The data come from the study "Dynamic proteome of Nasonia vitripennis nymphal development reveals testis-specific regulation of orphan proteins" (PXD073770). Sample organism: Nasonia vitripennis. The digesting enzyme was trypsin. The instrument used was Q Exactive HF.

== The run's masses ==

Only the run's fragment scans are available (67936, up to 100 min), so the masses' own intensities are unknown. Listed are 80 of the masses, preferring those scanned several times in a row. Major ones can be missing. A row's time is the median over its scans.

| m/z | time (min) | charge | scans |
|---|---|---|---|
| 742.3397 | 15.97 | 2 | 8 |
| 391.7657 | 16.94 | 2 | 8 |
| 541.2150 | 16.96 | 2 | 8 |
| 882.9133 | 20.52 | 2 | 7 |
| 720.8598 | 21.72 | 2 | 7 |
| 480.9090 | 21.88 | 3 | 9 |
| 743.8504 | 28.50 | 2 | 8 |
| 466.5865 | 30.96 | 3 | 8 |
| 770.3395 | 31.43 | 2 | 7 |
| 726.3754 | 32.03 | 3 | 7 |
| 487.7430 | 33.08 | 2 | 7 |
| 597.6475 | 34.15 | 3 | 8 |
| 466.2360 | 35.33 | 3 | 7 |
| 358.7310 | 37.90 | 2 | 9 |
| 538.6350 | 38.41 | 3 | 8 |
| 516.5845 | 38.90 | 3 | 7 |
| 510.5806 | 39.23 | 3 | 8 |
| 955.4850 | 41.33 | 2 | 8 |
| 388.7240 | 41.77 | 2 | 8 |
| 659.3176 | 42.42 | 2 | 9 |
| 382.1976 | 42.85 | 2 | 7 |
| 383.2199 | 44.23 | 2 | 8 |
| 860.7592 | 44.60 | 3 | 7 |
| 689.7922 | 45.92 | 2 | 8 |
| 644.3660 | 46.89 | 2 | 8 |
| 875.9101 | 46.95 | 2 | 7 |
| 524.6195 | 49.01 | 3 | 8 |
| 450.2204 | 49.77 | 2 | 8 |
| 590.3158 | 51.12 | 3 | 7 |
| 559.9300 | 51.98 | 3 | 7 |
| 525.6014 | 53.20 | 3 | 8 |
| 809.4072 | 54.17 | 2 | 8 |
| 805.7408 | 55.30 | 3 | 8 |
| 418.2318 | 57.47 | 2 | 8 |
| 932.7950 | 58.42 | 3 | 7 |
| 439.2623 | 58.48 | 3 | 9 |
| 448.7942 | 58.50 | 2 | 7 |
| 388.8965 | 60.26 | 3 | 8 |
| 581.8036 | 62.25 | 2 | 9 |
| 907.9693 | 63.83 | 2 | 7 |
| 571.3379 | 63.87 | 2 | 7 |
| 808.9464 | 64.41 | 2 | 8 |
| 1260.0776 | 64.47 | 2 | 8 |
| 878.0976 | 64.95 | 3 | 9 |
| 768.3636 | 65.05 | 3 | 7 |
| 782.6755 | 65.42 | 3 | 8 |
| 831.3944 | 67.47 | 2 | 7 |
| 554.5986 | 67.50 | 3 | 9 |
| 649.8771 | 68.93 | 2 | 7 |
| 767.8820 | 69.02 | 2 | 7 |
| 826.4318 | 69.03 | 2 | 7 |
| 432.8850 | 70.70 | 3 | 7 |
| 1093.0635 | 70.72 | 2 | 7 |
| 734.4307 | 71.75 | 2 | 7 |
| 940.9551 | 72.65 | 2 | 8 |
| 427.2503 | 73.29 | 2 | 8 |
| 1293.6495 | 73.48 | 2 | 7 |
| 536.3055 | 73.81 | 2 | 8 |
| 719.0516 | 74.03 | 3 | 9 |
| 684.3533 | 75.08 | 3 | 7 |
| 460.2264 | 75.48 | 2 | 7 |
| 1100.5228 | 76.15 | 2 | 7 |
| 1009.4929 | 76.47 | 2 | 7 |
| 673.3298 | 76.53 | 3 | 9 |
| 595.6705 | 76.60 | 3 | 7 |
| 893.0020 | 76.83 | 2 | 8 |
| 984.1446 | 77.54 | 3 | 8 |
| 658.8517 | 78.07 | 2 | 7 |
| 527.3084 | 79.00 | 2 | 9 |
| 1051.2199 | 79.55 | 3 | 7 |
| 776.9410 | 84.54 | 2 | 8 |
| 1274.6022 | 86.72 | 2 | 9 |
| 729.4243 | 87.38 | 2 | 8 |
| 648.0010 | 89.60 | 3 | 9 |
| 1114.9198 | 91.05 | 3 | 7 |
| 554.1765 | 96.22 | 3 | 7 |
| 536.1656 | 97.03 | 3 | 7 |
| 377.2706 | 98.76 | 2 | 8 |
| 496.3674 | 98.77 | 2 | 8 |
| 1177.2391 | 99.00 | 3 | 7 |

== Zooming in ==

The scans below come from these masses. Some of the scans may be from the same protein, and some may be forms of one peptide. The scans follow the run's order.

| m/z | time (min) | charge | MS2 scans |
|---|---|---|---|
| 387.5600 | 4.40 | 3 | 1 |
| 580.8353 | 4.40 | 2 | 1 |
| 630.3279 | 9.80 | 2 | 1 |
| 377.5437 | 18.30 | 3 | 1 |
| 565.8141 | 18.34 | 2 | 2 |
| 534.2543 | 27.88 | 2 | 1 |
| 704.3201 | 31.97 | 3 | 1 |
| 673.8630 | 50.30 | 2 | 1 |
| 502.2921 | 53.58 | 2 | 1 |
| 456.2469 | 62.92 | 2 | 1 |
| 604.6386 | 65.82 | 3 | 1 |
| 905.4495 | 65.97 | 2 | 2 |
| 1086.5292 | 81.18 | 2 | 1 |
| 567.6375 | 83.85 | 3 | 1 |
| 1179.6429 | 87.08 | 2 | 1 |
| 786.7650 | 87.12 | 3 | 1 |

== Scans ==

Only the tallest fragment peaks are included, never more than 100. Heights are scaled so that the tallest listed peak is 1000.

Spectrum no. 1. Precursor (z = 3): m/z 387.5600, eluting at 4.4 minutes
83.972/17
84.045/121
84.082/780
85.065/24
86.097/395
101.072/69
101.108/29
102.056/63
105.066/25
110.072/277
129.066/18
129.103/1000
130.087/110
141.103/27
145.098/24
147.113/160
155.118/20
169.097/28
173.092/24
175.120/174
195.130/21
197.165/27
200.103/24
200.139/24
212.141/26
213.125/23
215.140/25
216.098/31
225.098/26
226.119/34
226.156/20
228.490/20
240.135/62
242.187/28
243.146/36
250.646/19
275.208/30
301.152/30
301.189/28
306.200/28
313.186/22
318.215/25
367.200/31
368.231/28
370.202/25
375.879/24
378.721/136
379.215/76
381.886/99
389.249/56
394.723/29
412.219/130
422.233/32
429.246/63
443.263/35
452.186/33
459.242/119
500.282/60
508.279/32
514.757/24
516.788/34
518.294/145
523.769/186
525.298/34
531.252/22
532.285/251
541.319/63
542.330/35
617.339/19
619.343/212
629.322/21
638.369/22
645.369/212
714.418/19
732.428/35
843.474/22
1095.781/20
Potential peptides: {"KTAQLTENKK": "very strong"}
Identified fragments: y1 (147.113), y2 (275.208), y3 (389.249), y3(2+) (195.130), y4 (518.294), y5 (619.343), y6 (732.428), y9(2+) (516.788), b3 (301.189), b4 (429.246), b5 (542.330), y1-H2O (129.103), y1-NH3 (130.087), y4-H2O (500.282), y4-H2O(2+) (250.646), y6-H2O (714.418), y7-NH3(2+) (422.233), y9-NH3(2+) (508.279), b2-H2O (212.141), b2-NH3 (213.125), b4-NH3 (412.219), b6-H2O(2+) (313.186), a1 (101.108), p-NH3(3+) (381.886), internal TAQ (301.152), E-H2O immonium (84.045), K-NH3 immonium (84.082), L/I immonium (86.097), Q immonium (101.072), E immonium (102.056)

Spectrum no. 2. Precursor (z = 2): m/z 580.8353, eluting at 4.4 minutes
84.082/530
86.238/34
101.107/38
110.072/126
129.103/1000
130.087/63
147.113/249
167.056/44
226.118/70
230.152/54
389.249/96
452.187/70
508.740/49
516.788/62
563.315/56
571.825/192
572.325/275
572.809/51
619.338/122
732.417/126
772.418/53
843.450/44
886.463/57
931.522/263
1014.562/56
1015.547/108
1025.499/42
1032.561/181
The same neutral mass as scan 1, at another charge and at about the same time. Shared peaks include that scan's y1, y3, y5, y6 and y9(2+).
Potential peptides: {"KTAQLTENKK": "very strong"}
Identified fragments: y1 (147.113), y3 (389.249), y5 (619.338), y6 (732.417), y8 (931.522), y9 (1032.561), y9(2+) (516.788), b2 (230.152), b7 (772.418), b8 (886.463), b9 (1014.562), y1-H2O (129.103), y1-NH3 (130.087), y7-NH3 (843.450), y9-NH3 (1015.547), a1 (101.107), p-H2O(2+) (571.825), p-NH3(2+) (572.325), K-NH3 immonium (84.082)

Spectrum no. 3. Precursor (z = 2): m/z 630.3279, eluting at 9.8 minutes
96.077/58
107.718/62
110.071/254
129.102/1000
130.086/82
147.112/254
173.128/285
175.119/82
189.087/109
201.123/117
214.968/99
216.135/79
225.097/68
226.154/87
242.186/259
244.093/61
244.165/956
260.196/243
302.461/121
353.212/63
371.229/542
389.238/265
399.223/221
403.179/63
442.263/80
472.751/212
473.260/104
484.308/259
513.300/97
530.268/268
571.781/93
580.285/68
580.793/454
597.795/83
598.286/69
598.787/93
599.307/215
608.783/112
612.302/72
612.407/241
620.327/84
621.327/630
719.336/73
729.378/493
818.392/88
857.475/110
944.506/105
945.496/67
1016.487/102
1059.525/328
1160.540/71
Potential peptides: {"VTDSKSEAPTPK": "very strong"}
Identified fragments: y1 (147.112), y2 (244.165), y4 (442.263), y5 (513.300), y7 (729.378), y8 (857.475), y9 (944.506), y9(2+) (472.751), y10 (1059.525), y10(2+) (530.268), y11(2+) (580.793), b2 (201.123), b4 (403.179), b8 (818.392), b10 (1016.487), y1-H2O (129.102), y1-NH3 (130.086), y2-H2O (226.154), y11-H2O(2+) (571.781), a2 (173.128), p-H2O(2+) (621.327), internal SK (216.135)

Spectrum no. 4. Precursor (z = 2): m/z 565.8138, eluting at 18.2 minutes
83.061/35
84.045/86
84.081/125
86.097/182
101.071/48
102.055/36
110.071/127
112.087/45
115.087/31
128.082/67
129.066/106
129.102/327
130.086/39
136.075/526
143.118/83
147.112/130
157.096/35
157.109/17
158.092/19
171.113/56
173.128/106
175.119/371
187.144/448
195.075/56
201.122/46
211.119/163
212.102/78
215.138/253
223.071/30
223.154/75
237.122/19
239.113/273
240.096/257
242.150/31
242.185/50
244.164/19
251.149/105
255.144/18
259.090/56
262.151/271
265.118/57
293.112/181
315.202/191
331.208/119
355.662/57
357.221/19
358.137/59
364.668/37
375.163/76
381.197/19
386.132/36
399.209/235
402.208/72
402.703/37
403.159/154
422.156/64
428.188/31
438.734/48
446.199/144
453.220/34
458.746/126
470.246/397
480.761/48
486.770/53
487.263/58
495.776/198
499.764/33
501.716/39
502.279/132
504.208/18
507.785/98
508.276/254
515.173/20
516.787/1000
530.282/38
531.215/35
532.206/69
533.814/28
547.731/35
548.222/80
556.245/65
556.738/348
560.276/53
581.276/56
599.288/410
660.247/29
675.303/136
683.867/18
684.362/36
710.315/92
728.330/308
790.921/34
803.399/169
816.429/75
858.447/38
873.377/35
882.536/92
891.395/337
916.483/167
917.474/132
Potential peptides: {"TIIKDNDGVR": "very strong"}
Identified fragments: y1 (175.119), y3 (331.208), y5 (560.276), y6 (675.303), y7 (803.399), y7(2+) (402.208), y8 (916.483), y8(2+) (458.746), b2 (215.138), y1-H2O (157.109), y1-NH3 (158.092), b9-NH3(2+) (470.246), a2 (187.144), K-NH3 immonium (84.081), L/I immonium (86.097), R-NH3 immonium (112.087)

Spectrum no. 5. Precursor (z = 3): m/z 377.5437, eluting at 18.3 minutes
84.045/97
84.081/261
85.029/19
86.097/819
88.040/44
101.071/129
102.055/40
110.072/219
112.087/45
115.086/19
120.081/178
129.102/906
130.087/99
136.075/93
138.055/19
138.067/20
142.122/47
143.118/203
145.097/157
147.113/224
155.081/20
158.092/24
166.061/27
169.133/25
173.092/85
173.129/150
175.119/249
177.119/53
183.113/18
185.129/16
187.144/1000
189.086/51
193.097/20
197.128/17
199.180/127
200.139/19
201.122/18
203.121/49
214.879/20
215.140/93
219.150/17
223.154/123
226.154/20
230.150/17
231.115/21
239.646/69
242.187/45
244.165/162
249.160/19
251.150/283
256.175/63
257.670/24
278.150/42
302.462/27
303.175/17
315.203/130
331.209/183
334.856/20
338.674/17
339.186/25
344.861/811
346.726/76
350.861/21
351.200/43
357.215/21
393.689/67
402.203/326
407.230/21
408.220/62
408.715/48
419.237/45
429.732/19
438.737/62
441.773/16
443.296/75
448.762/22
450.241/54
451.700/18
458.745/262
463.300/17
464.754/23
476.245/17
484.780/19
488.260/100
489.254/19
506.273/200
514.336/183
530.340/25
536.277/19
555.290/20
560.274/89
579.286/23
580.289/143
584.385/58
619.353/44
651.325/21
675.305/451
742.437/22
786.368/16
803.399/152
The same neutral mass as scan 4, at another charge and at about the same time. Recurring here: scan 4's b2, y1, y3, y5, y6, y7, y7(2+) and y8(2+).
Potential peptides: {"TIIKDNDGVR": "very strong"}
Identified fragments: y1 (175.119), y3 (331.209), y5 (560.274), y6 (675.305), y7 (803.399), y7(2+) (402.203), y8(2+) (458.745), b2 (215.140), y1-NH3 (158.092), y2-H2O (256.175), y7-NH3 (786.368), y7-NH3(2+) (393.689), b2-H2O (197.128), a2 (187.144), internal IKD (357.215), K-NH3 immonium (84.081), L/I immonium (86.097), D immonium (88.040), R-NH3 immonium (112.087)

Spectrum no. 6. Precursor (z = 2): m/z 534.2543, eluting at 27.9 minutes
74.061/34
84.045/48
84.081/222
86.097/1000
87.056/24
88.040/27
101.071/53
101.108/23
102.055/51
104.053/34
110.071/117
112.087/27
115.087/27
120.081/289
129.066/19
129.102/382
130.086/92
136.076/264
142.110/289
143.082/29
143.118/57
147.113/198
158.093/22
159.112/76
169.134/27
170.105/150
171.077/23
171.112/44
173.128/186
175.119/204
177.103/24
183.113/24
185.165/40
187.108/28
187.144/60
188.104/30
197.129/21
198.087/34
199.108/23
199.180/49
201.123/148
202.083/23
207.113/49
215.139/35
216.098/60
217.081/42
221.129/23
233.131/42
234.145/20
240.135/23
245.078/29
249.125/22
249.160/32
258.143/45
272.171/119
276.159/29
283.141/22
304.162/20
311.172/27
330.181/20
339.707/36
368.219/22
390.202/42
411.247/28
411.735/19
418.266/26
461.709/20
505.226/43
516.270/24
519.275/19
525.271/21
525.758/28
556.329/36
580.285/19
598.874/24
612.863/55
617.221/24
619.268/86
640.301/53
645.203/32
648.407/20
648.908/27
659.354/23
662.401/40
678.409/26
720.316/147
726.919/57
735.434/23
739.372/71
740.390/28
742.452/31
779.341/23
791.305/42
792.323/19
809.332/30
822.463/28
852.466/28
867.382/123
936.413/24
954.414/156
Potential peptides: {"ISFTNDNEK": "very strong"}
Identified fragments: y1 (147.113), y2 (276.159), y3 (390.202), y4 (505.226), y5 (619.268), y6 (720.316), y7 (867.382), y8 (954.414), b2 (201.123), y1-H2O (129.102), y1-NH3 (130.086), y2-H2O (258.143), y8-H2O (936.413), b2-H2O (183.113), b3-H2O (330.181), a2 (173.128), T immonium (74.061), E-H2O immonium (84.045), K-NH3 immonium (84.081), L/I immonium (86.097), N immonium (87.056), D immonium (88.040), K immonium (101.108), E immonium (102.055), F immonium (120.081)

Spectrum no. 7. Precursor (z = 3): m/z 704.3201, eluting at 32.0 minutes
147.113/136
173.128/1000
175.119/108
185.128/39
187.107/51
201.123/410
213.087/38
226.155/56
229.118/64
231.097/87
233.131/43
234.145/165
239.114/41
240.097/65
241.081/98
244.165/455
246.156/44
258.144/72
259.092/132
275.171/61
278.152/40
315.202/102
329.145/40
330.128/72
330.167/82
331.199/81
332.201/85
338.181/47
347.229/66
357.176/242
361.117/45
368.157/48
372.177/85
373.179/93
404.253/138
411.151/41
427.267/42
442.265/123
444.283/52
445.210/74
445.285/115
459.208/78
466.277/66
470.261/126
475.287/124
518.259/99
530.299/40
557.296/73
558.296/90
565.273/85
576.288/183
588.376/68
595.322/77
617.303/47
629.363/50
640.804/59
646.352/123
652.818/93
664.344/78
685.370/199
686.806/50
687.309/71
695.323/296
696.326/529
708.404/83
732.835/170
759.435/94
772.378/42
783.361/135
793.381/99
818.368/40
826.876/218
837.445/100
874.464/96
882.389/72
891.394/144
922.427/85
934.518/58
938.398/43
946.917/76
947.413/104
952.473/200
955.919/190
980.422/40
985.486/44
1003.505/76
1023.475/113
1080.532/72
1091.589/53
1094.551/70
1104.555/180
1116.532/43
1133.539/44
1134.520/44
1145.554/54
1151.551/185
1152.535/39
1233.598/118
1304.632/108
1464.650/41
Potential peptides: {"SLEESTC(cam)AETEDIKNEQK": "very strong"}
Identified fragments: y1 (147.113), y2 (275.171), y4 (518.259), y5 (646.352), y6 (759.435), y7 (874.464), y8 (1003.505), y9 (1104.555), y10 (1233.598), y10(2+) (617.303), y11 (1304.632), y11(2+) (652.818), y12 (1464.650), y12(2+) (732.835), y13(2+) (783.361), y14(2+) (826.876), y15(2+) (891.394), y16(2+) (955.919), b2 (201.123), b3 (330.167), b4 (459.208), y2-NH3 (258.144), y8-H2O (985.486), y14-NH3(2+) (818.368), y15-H2O(2+) (882.389), y16-H2O(2+) (946.917), y16-NH3(2+) (947.413), a2 (173.128), internal C(cam)AE (361.117), internal LEE (372.177)

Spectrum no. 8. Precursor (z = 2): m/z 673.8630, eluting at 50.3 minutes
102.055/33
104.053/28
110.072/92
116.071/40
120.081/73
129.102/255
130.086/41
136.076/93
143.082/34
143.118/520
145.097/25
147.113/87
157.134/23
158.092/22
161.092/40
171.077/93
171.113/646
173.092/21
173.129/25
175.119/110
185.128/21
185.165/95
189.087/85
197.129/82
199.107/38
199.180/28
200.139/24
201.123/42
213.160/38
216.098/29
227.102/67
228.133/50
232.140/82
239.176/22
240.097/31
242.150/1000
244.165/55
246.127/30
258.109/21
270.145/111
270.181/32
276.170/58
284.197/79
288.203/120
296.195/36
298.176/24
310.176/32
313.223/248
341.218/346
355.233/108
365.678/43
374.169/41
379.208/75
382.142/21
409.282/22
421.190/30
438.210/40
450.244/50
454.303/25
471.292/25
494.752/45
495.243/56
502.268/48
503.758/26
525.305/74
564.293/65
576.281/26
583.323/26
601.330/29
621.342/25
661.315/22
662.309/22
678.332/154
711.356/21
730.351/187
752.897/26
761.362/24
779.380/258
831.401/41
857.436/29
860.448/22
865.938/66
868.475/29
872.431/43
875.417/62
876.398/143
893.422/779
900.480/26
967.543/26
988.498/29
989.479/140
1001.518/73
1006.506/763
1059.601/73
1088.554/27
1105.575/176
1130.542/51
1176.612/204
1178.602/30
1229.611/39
Potential peptides: {"AVAVINTNNAFGR": "very strong"}
Identified fragments: y1 (175.119), y2 (232.140), y3 (379.208), y4 (450.244), y5 (564.293), y6 (678.332), y7 (779.380), y8 (893.422), y9 (1006.506), y9(2+) (503.758), y10 (1105.575), y11 (1176.612), b2 (171.113), b3 (242.150), b4 (341.218), b5 (454.303), y1-NH3 (158.092), y7-H2O (761.362), y8-H2O (875.417), y8-NH3 (876.398), y8-H2O(2+) (438.210), y9-H2O (988.498), y9-NH3 (989.479), y9-H2O(2+) (494.752), y9-NH3(2+) (495.243), y10-NH3 (1088.554), a2 (143.118), a4 (313.223), internal VI-CO (185.165), internal IN-CO (200.139), internal VI (213.160), internal NT (216.098), internal IN (228.133), internal VAV (270.181), internal AVI (284.197), F immonium (120.081)
Probably co-isolated: STVPEFKVEGLTPGHEYK [z=3] - y1 (147.113), b2 (189.087), y2 (310.176), y4 (576.281), b6 (661.315), y6 (730.351), y7 (831.401), y10 (1130.542), y11 (1229.611)

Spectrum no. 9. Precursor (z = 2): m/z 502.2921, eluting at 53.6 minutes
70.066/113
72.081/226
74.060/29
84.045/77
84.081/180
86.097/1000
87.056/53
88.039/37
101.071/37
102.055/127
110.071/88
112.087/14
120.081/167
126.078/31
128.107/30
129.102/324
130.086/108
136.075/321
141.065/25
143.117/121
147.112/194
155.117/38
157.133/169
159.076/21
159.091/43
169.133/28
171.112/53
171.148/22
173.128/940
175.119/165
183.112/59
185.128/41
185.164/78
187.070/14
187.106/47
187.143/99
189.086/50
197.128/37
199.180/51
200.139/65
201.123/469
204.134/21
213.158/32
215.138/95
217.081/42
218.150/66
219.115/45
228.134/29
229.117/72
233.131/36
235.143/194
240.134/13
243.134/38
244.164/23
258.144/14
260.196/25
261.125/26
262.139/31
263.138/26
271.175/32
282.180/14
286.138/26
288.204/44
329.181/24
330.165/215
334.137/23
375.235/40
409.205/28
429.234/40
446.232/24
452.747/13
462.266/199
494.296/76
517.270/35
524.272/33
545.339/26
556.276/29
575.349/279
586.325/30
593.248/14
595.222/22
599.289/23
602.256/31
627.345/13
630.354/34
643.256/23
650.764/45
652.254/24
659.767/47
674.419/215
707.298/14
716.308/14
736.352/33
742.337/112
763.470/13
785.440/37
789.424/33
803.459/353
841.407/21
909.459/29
Potential peptides: {"SIEVISSLR": "very strong"}
Identified fragments: y1 (175.119), y2 (288.204), y3 (375.235), y4 (462.266), y5 (575.349), y6 (674.419), y7 (803.459), b2 (201.123), b3 (330.165), b4 (429.234), y2-NH3 (271.175), b2-H2O (183.112), a2 (173.128), internal VI-CO (185.164), internal VI (213.158), internal IE-CO (215.138), internal EV (229.117), internal IE (243.134), V immonium (72.081), E-H2O immonium (84.045), L/I immonium (86.097), E immonium (102.055), R-NH3 immonium (112.087)

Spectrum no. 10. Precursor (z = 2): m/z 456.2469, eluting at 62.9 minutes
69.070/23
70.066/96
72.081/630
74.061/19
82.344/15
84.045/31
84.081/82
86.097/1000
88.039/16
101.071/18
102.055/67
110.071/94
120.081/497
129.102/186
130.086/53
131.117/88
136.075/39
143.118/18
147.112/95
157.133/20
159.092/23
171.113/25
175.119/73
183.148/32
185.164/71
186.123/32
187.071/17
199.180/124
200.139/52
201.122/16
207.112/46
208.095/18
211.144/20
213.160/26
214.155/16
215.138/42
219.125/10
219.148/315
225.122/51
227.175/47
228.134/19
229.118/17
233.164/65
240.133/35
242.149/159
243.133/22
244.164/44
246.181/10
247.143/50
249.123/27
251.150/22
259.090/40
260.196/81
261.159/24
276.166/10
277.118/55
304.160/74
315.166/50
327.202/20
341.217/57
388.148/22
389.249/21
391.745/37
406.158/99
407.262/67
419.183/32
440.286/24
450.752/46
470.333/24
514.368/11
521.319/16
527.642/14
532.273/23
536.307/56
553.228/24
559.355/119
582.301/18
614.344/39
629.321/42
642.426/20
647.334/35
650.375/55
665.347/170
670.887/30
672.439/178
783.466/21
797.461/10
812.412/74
Potential peptides: {"VFEEFLK": "very strong"}
Identified fragments: y1 (147.112), y2 (260.196), y3 (407.262), y4 (536.307), y5 (665.347), y6 (812.412), b2 (247.143), y1-H2O (129.102), y1-NH3 (130.086), y5-H2O (647.334), a2 (219.148), internal FL-CO (233.164), internal FE-CO (249.123), internal EE (259.090), internal FL (261.159), internal FE (277.118), internal FEE-H2O (388.148), internal FEE (406.158), internal FEEF (553.228), V immonium (72.081), E-H2O immonium (84.045), K-NH3 immonium (84.081), L/I immonium (86.097), E immonium (102.055), F immonium (120.081)

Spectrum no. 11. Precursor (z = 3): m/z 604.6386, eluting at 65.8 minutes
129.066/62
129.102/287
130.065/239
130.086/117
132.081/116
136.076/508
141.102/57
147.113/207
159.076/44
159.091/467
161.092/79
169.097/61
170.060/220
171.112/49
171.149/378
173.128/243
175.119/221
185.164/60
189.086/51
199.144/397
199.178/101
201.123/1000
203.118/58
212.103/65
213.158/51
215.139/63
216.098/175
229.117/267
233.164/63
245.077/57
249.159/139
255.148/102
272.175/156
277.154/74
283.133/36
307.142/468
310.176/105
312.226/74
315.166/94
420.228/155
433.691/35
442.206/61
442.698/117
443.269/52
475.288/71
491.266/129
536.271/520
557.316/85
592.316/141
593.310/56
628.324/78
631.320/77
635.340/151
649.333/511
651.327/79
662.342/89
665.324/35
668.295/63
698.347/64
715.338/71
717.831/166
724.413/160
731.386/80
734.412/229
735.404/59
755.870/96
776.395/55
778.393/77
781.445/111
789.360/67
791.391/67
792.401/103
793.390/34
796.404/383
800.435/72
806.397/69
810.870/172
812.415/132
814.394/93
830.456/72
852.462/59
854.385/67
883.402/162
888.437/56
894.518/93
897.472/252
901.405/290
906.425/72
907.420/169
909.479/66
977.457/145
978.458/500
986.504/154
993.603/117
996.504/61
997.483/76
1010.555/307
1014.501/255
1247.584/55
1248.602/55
Potential peptides: {"WLDRNESLFGTAIC(cam)K at M+2": "very strong"}
Identified fragments: y1 (147.113), y2 (307.142), y3 (420.228), y4 (491.266), y5 (592.316), y6 (649.333), y7 (796.404), y8 (909.479), y9 (996.504), y12(2+) (698.347), y13(2+) (755.870), y14(2+) (812.415), b6 (814.394), b7 (901.405), b8 (1014.501), y1-H2O (129.102), y1-NH3 (130.086), y6-H2O (631.320), y7-H2O (778.393), b7-H2O (883.402), b7-H2O(2+) (442.206), b7-NH3(2+) (442.698), b8-NH3 (997.483), b11-H2O(2+) (651.327), a2 (272.175), a8 (986.504), W immonium (159.091)

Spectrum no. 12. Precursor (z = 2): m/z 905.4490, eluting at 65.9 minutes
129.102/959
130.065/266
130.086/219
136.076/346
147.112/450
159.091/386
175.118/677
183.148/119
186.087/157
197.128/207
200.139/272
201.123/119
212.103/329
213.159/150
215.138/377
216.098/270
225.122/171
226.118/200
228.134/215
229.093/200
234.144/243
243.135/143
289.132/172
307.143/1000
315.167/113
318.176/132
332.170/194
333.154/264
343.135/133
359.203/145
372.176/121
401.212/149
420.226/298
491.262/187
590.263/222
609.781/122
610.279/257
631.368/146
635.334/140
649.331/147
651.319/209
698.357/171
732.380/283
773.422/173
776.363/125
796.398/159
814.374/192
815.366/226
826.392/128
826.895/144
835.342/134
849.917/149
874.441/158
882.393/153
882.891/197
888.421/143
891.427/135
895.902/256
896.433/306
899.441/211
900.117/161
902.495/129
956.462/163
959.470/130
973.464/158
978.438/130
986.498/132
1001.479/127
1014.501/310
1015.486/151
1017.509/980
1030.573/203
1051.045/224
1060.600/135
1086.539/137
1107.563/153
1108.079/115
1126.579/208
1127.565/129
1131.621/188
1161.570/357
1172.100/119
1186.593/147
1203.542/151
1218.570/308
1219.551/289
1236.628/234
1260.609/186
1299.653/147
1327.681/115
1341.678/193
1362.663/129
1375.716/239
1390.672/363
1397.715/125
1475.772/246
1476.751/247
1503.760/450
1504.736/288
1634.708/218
Potential peptides: {"WLDRNESLFGTAIC(cam)K": "very strong"}
Identified fragments: y1 (147.112), y2 (307.143), y3 (420.226), y4 (491.262), y6 (649.331), y7 (796.398), y12(2+) (698.357), b6 (814.374), b8 (1014.501), b9 (1161.570), b10 (1218.570), b12 (1390.672), b13 (1503.760), y1-H2O (129.102), y1-NH3 (130.086), y2-H2O (289.132), y10-H2O (1107.563), b11-H2O(2+) (651.319), a8 (986.498), p-H2O(2+) (896.433), W immonium (159.091)

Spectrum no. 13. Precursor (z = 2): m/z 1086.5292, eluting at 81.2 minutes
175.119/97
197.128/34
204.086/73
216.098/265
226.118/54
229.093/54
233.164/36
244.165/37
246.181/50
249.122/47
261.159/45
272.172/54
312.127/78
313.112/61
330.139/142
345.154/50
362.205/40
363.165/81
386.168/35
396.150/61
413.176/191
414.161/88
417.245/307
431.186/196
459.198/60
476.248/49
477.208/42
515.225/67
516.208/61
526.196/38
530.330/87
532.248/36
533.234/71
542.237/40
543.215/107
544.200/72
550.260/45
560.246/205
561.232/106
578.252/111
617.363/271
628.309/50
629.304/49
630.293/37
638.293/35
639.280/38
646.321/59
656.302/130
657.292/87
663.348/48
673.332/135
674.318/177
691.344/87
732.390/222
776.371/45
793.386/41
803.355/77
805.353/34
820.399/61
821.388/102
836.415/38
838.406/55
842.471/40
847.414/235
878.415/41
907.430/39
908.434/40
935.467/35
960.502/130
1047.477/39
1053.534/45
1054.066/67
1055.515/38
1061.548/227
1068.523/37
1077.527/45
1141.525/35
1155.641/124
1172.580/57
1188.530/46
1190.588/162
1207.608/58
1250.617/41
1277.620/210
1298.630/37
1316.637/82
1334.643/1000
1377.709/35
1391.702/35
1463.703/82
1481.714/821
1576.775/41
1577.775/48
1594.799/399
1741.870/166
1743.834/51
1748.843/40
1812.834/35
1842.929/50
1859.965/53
Potential peptides: {"TNNTFLFGSETLDDSIGNVK": "very strong"}
Identified fragments: y2 (246.181), y4 (417.245), y5 (530.330), y6 (617.363), y7 (732.390), y8 (847.414), y9 (960.502), y10 (1061.548), y11 (1190.588), y12 (1277.620), y13 (1334.643), y14 (1481.714), y15 (1594.799), y16 (1741.870), y17 (1842.929), b2 (216.098), b3 (330.139), b4 (431.186), b5 (578.252), b6 (691.344), b7 (838.406), b17 (1812.834), y11-H2O (1172.580), y13-H2O (1316.637), y14-H2O (1463.703), y15-H2O (1576.775), y15-NH3 (1577.775), b3-H2O (312.127), b3-NH3 (313.112), b4-H2O (413.176), b4-NH3 (414.161), b5-H2O (560.246), b5-NH3 (561.232), b6-H2O (673.332), b6-NH3 (674.318), b7-H2O (820.399), b7-NH3 (821.388), b8-NH3 (878.415), a5 (550.260), a6 (663.348), p-H2O(2+) (1077.527), internal NN (229.093), internal FL-CO (233.164), internal TF (249.122), internal FL (261.159), internal NTF-H2O (345.154), internal TFL (362.205), internal NTF (363.165), internal NTFL (476.248), internal NNTF (477.208)

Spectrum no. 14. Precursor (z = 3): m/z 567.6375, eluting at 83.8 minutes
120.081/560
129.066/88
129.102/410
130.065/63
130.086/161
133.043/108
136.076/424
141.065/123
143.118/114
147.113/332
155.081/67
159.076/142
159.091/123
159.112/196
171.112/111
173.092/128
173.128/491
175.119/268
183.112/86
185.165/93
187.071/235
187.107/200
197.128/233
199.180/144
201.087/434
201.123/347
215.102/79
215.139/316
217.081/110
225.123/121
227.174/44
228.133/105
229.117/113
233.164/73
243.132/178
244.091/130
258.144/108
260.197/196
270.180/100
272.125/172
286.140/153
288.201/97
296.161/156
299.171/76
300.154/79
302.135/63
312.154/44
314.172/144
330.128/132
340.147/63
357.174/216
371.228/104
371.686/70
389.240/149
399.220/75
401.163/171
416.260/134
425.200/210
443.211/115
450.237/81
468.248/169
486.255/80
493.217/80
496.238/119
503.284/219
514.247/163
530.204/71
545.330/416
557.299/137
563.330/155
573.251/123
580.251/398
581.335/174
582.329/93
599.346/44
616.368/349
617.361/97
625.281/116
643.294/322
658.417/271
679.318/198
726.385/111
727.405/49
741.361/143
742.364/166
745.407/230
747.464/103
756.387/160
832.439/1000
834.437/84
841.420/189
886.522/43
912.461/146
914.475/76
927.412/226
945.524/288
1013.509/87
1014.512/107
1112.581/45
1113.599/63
Potential peptides: {"EIAEAEILSELNEIK": "very strong"}
Identified fragments: y1 (147.113), y2 (260.197), y3 (389.240), y4 (503.284), y5 (616.368), y6 (745.407), y7 (832.439), y8 (945.524), b2 (243.132), b3 (314.172), b4 (443.211), b5 (514.247), b6 (643.294), b7 (756.387), y1-H2O (129.102), y1-NH3 (130.086), y3-H2O (371.228), y4-NH3 (486.255), y5-NH3 (599.346), y6-H2O (727.405), b2-H2O (225.123), b3-H2O (296.161), b4-H2O (425.200), b5-H2O (496.238), b6-H2O (625.281), a2 (215.139), internal AEA (272.125), internal EAE (330.128), internal ELN (357.174), internal AEAE (401.163)

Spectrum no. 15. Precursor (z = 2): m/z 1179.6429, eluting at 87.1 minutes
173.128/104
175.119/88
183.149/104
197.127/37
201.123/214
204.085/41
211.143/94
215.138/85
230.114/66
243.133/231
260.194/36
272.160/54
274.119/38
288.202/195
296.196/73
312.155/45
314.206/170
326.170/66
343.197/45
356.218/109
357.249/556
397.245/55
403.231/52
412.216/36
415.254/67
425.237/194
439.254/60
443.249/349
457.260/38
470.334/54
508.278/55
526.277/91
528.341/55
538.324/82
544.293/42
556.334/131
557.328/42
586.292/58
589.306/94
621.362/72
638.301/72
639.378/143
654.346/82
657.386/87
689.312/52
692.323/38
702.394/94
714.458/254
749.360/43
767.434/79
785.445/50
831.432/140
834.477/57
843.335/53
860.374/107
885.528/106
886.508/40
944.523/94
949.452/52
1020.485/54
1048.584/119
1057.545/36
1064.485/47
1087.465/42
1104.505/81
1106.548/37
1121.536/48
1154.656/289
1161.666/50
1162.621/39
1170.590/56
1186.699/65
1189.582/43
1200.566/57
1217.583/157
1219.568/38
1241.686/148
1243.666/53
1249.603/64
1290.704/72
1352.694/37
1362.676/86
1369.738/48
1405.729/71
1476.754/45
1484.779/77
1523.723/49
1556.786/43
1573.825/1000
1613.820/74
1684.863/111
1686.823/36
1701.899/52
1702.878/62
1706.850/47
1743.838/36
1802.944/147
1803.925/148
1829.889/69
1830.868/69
Potential peptides: {"SILELTQPADEIYGNPFIPIK": "strong"}
Identified fragments: y2 (260.194), y3 (357.249), y4 (470.334), y6 (714.458), y8 (885.528), y9 (1048.584), y10 (1161.666), y11 (1290.704), y12 (1405.729), y13 (1476.754), y14 (1573.825), y15 (1701.899), y16 (1802.944), b2 (201.123), b3 (314.206), b4 (443.249), b5 (556.334), b6 (657.386), b7 (785.445), y14-NH3 (1556.786), y15-NH3 (1684.863), b3-H2O (296.196), b4-H2O (425.237), b5-H2O (538.324), b6-H2O (639.378), b7-H2O (767.434), a2 (173.128), a4 (415.254), a5 (528.341), internal IP-CO (183.149), internal LT-H2O (197.127), internal IP (211.143), internal LT (215.138), internal TQ (230.114), internal LE (243.133), internal LTQ (343.197), internal ILE (356.218), internal PADEIY (689.312)

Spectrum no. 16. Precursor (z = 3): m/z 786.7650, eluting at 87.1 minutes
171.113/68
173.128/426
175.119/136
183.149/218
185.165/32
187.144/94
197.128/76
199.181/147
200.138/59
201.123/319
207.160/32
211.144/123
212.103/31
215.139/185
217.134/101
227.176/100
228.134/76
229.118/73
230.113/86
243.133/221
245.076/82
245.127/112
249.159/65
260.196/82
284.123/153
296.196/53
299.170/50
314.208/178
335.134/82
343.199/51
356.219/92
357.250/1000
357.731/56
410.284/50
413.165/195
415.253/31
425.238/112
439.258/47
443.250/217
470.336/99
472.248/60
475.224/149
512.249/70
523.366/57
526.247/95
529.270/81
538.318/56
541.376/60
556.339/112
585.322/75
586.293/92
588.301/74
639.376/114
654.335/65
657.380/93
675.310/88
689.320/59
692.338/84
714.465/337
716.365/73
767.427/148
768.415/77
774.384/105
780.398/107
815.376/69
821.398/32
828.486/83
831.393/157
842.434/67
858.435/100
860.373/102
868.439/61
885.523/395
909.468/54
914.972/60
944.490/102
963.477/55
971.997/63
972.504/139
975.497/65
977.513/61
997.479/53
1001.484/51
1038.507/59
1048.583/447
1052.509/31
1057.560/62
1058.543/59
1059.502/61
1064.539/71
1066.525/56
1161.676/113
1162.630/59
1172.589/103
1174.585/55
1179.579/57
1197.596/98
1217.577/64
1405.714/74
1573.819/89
Same neutral mass as scan 15, in a different charge state and at about the same time. The peaks in common include that scan's y3, y4, y6, y8, y9, y10, y12 and y14.
Potential peptides: {"SILELTQPADEIYGNPFIPIK": "strong"}
Identified fragments: y2 (260.196), y3 (357.250), y4 (470.336), y6 (714.465), y6(2+) (357.731), y7 (828.486), y8 (885.523), y9 (1048.583), y10 (1161.676), y12 (1405.714), y14 (1573.819), b2 (201.123), b3 (314.208), b4 (443.250), b5 (556.339), b6 (657.380), b11 (1197.596), y15-H2O(2+) (842.434), b3-H2O (296.196), b4-H2O (425.238), b5-H2O (538.318), b6-H2O (639.376), b7-H2O (767.427), b7-NH3 (768.415), b11-H2O (1179.579), a2 (173.128), a4 (415.253), internal IP-CO (183.149), internal LT-CO (187.144), internal LT-H2O (197.128), internal IL-CO (199.181), internal IP (211.144), internal NP (212.103), internal LT (215.139), internal PF-CO (217.134), internal IL (227.176), internal TQ (230.113), internal LE (243.133), internal DE (245.076), internal PF (245.127), internal PAD (284.123), internal YGN (335.134), internal LTQ (343.199), internal ILE (356.219), internal PADE (413.165), internal PADEI (526.247)

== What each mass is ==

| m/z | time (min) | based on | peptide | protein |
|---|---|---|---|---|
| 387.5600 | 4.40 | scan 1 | KTAQLTENKK | Methyltransferase domain-containing protein (A0A7M7QCV2) |
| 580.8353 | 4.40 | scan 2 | KTAQLTENKK | Methyltransferase domain-containing protein (A0A7M7QCV2) |
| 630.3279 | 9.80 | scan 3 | VTDSKSEAPTPK | Methyltransferase domain-containing protein (A0A7M7QCV2) |
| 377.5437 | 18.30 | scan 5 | TIIKDNDGVR | Methyltransferase domain-containing protein (A0A7M7QCV2) |
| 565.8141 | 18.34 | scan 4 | TIIKDNDGVR | Methyltransferase domain-containing protein (A0A7M7QCV2) |
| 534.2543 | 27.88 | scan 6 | ISFTNDNEK | Methyltransferase domain-containing protein (A0A7M7QCV2) |
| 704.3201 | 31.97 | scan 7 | SLEESTC(cam)AETEDIKNEQK | Methyltransferase domain-containing protein (A0A7M7QCV2) |
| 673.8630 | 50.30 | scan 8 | AVAVINTNNAFGR | Methyltransferase domain-containing protein (A0A7M7QCV2) |
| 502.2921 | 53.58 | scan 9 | SIEVISSLR | Methyltransferase domain-containing protein (A0A7M7QCV2) |
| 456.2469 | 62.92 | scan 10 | VFEEFLK | Methyltransferase domain-containing protein (A0A7M7QCV2) |
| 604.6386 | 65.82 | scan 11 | WLDRNESLFGTAIC(cam)K at M+2 | Methyltransferase domain-containing protein (A0A7M7QCV2) |
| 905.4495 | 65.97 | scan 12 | WLDRNESLFGTAIC(cam)K | Methyltransferase domain-containing protein (A0A7M7QCV2) |
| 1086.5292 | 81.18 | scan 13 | TNNTFLFGSETLDDSIGNVK | Methyltransferase domain-containing protein (A0A7M7QCV2) |
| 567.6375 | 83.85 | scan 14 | EIAEAEILSELNEIK | Methyltransferase domain-containing protein (A0A7M7QCV2) |
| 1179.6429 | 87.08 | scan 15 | SILELTQPADEIYGNPFIPIK | Methyltransferase domain-containing protein (A0A7M7QCV2) |
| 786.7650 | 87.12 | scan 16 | SILELTQPADEIYGNPFIPIK | Methyltransferase domain-containing protein (A0A7M7QCV2) |

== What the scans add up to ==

- Scans 1, 2, 3, 4, 5, 6, 7, 8, 9, 10, 11, 12, 13, 14, 15 and 16: 12 peptides of Methyltransferase domain-containing protein (A0A7M7QCV2). These scans cover residues 133-144, 168-176, 181-190, 362-376, 453-477, 569-598, 662-676, 701-722 and 743-763 of its 1616 residues.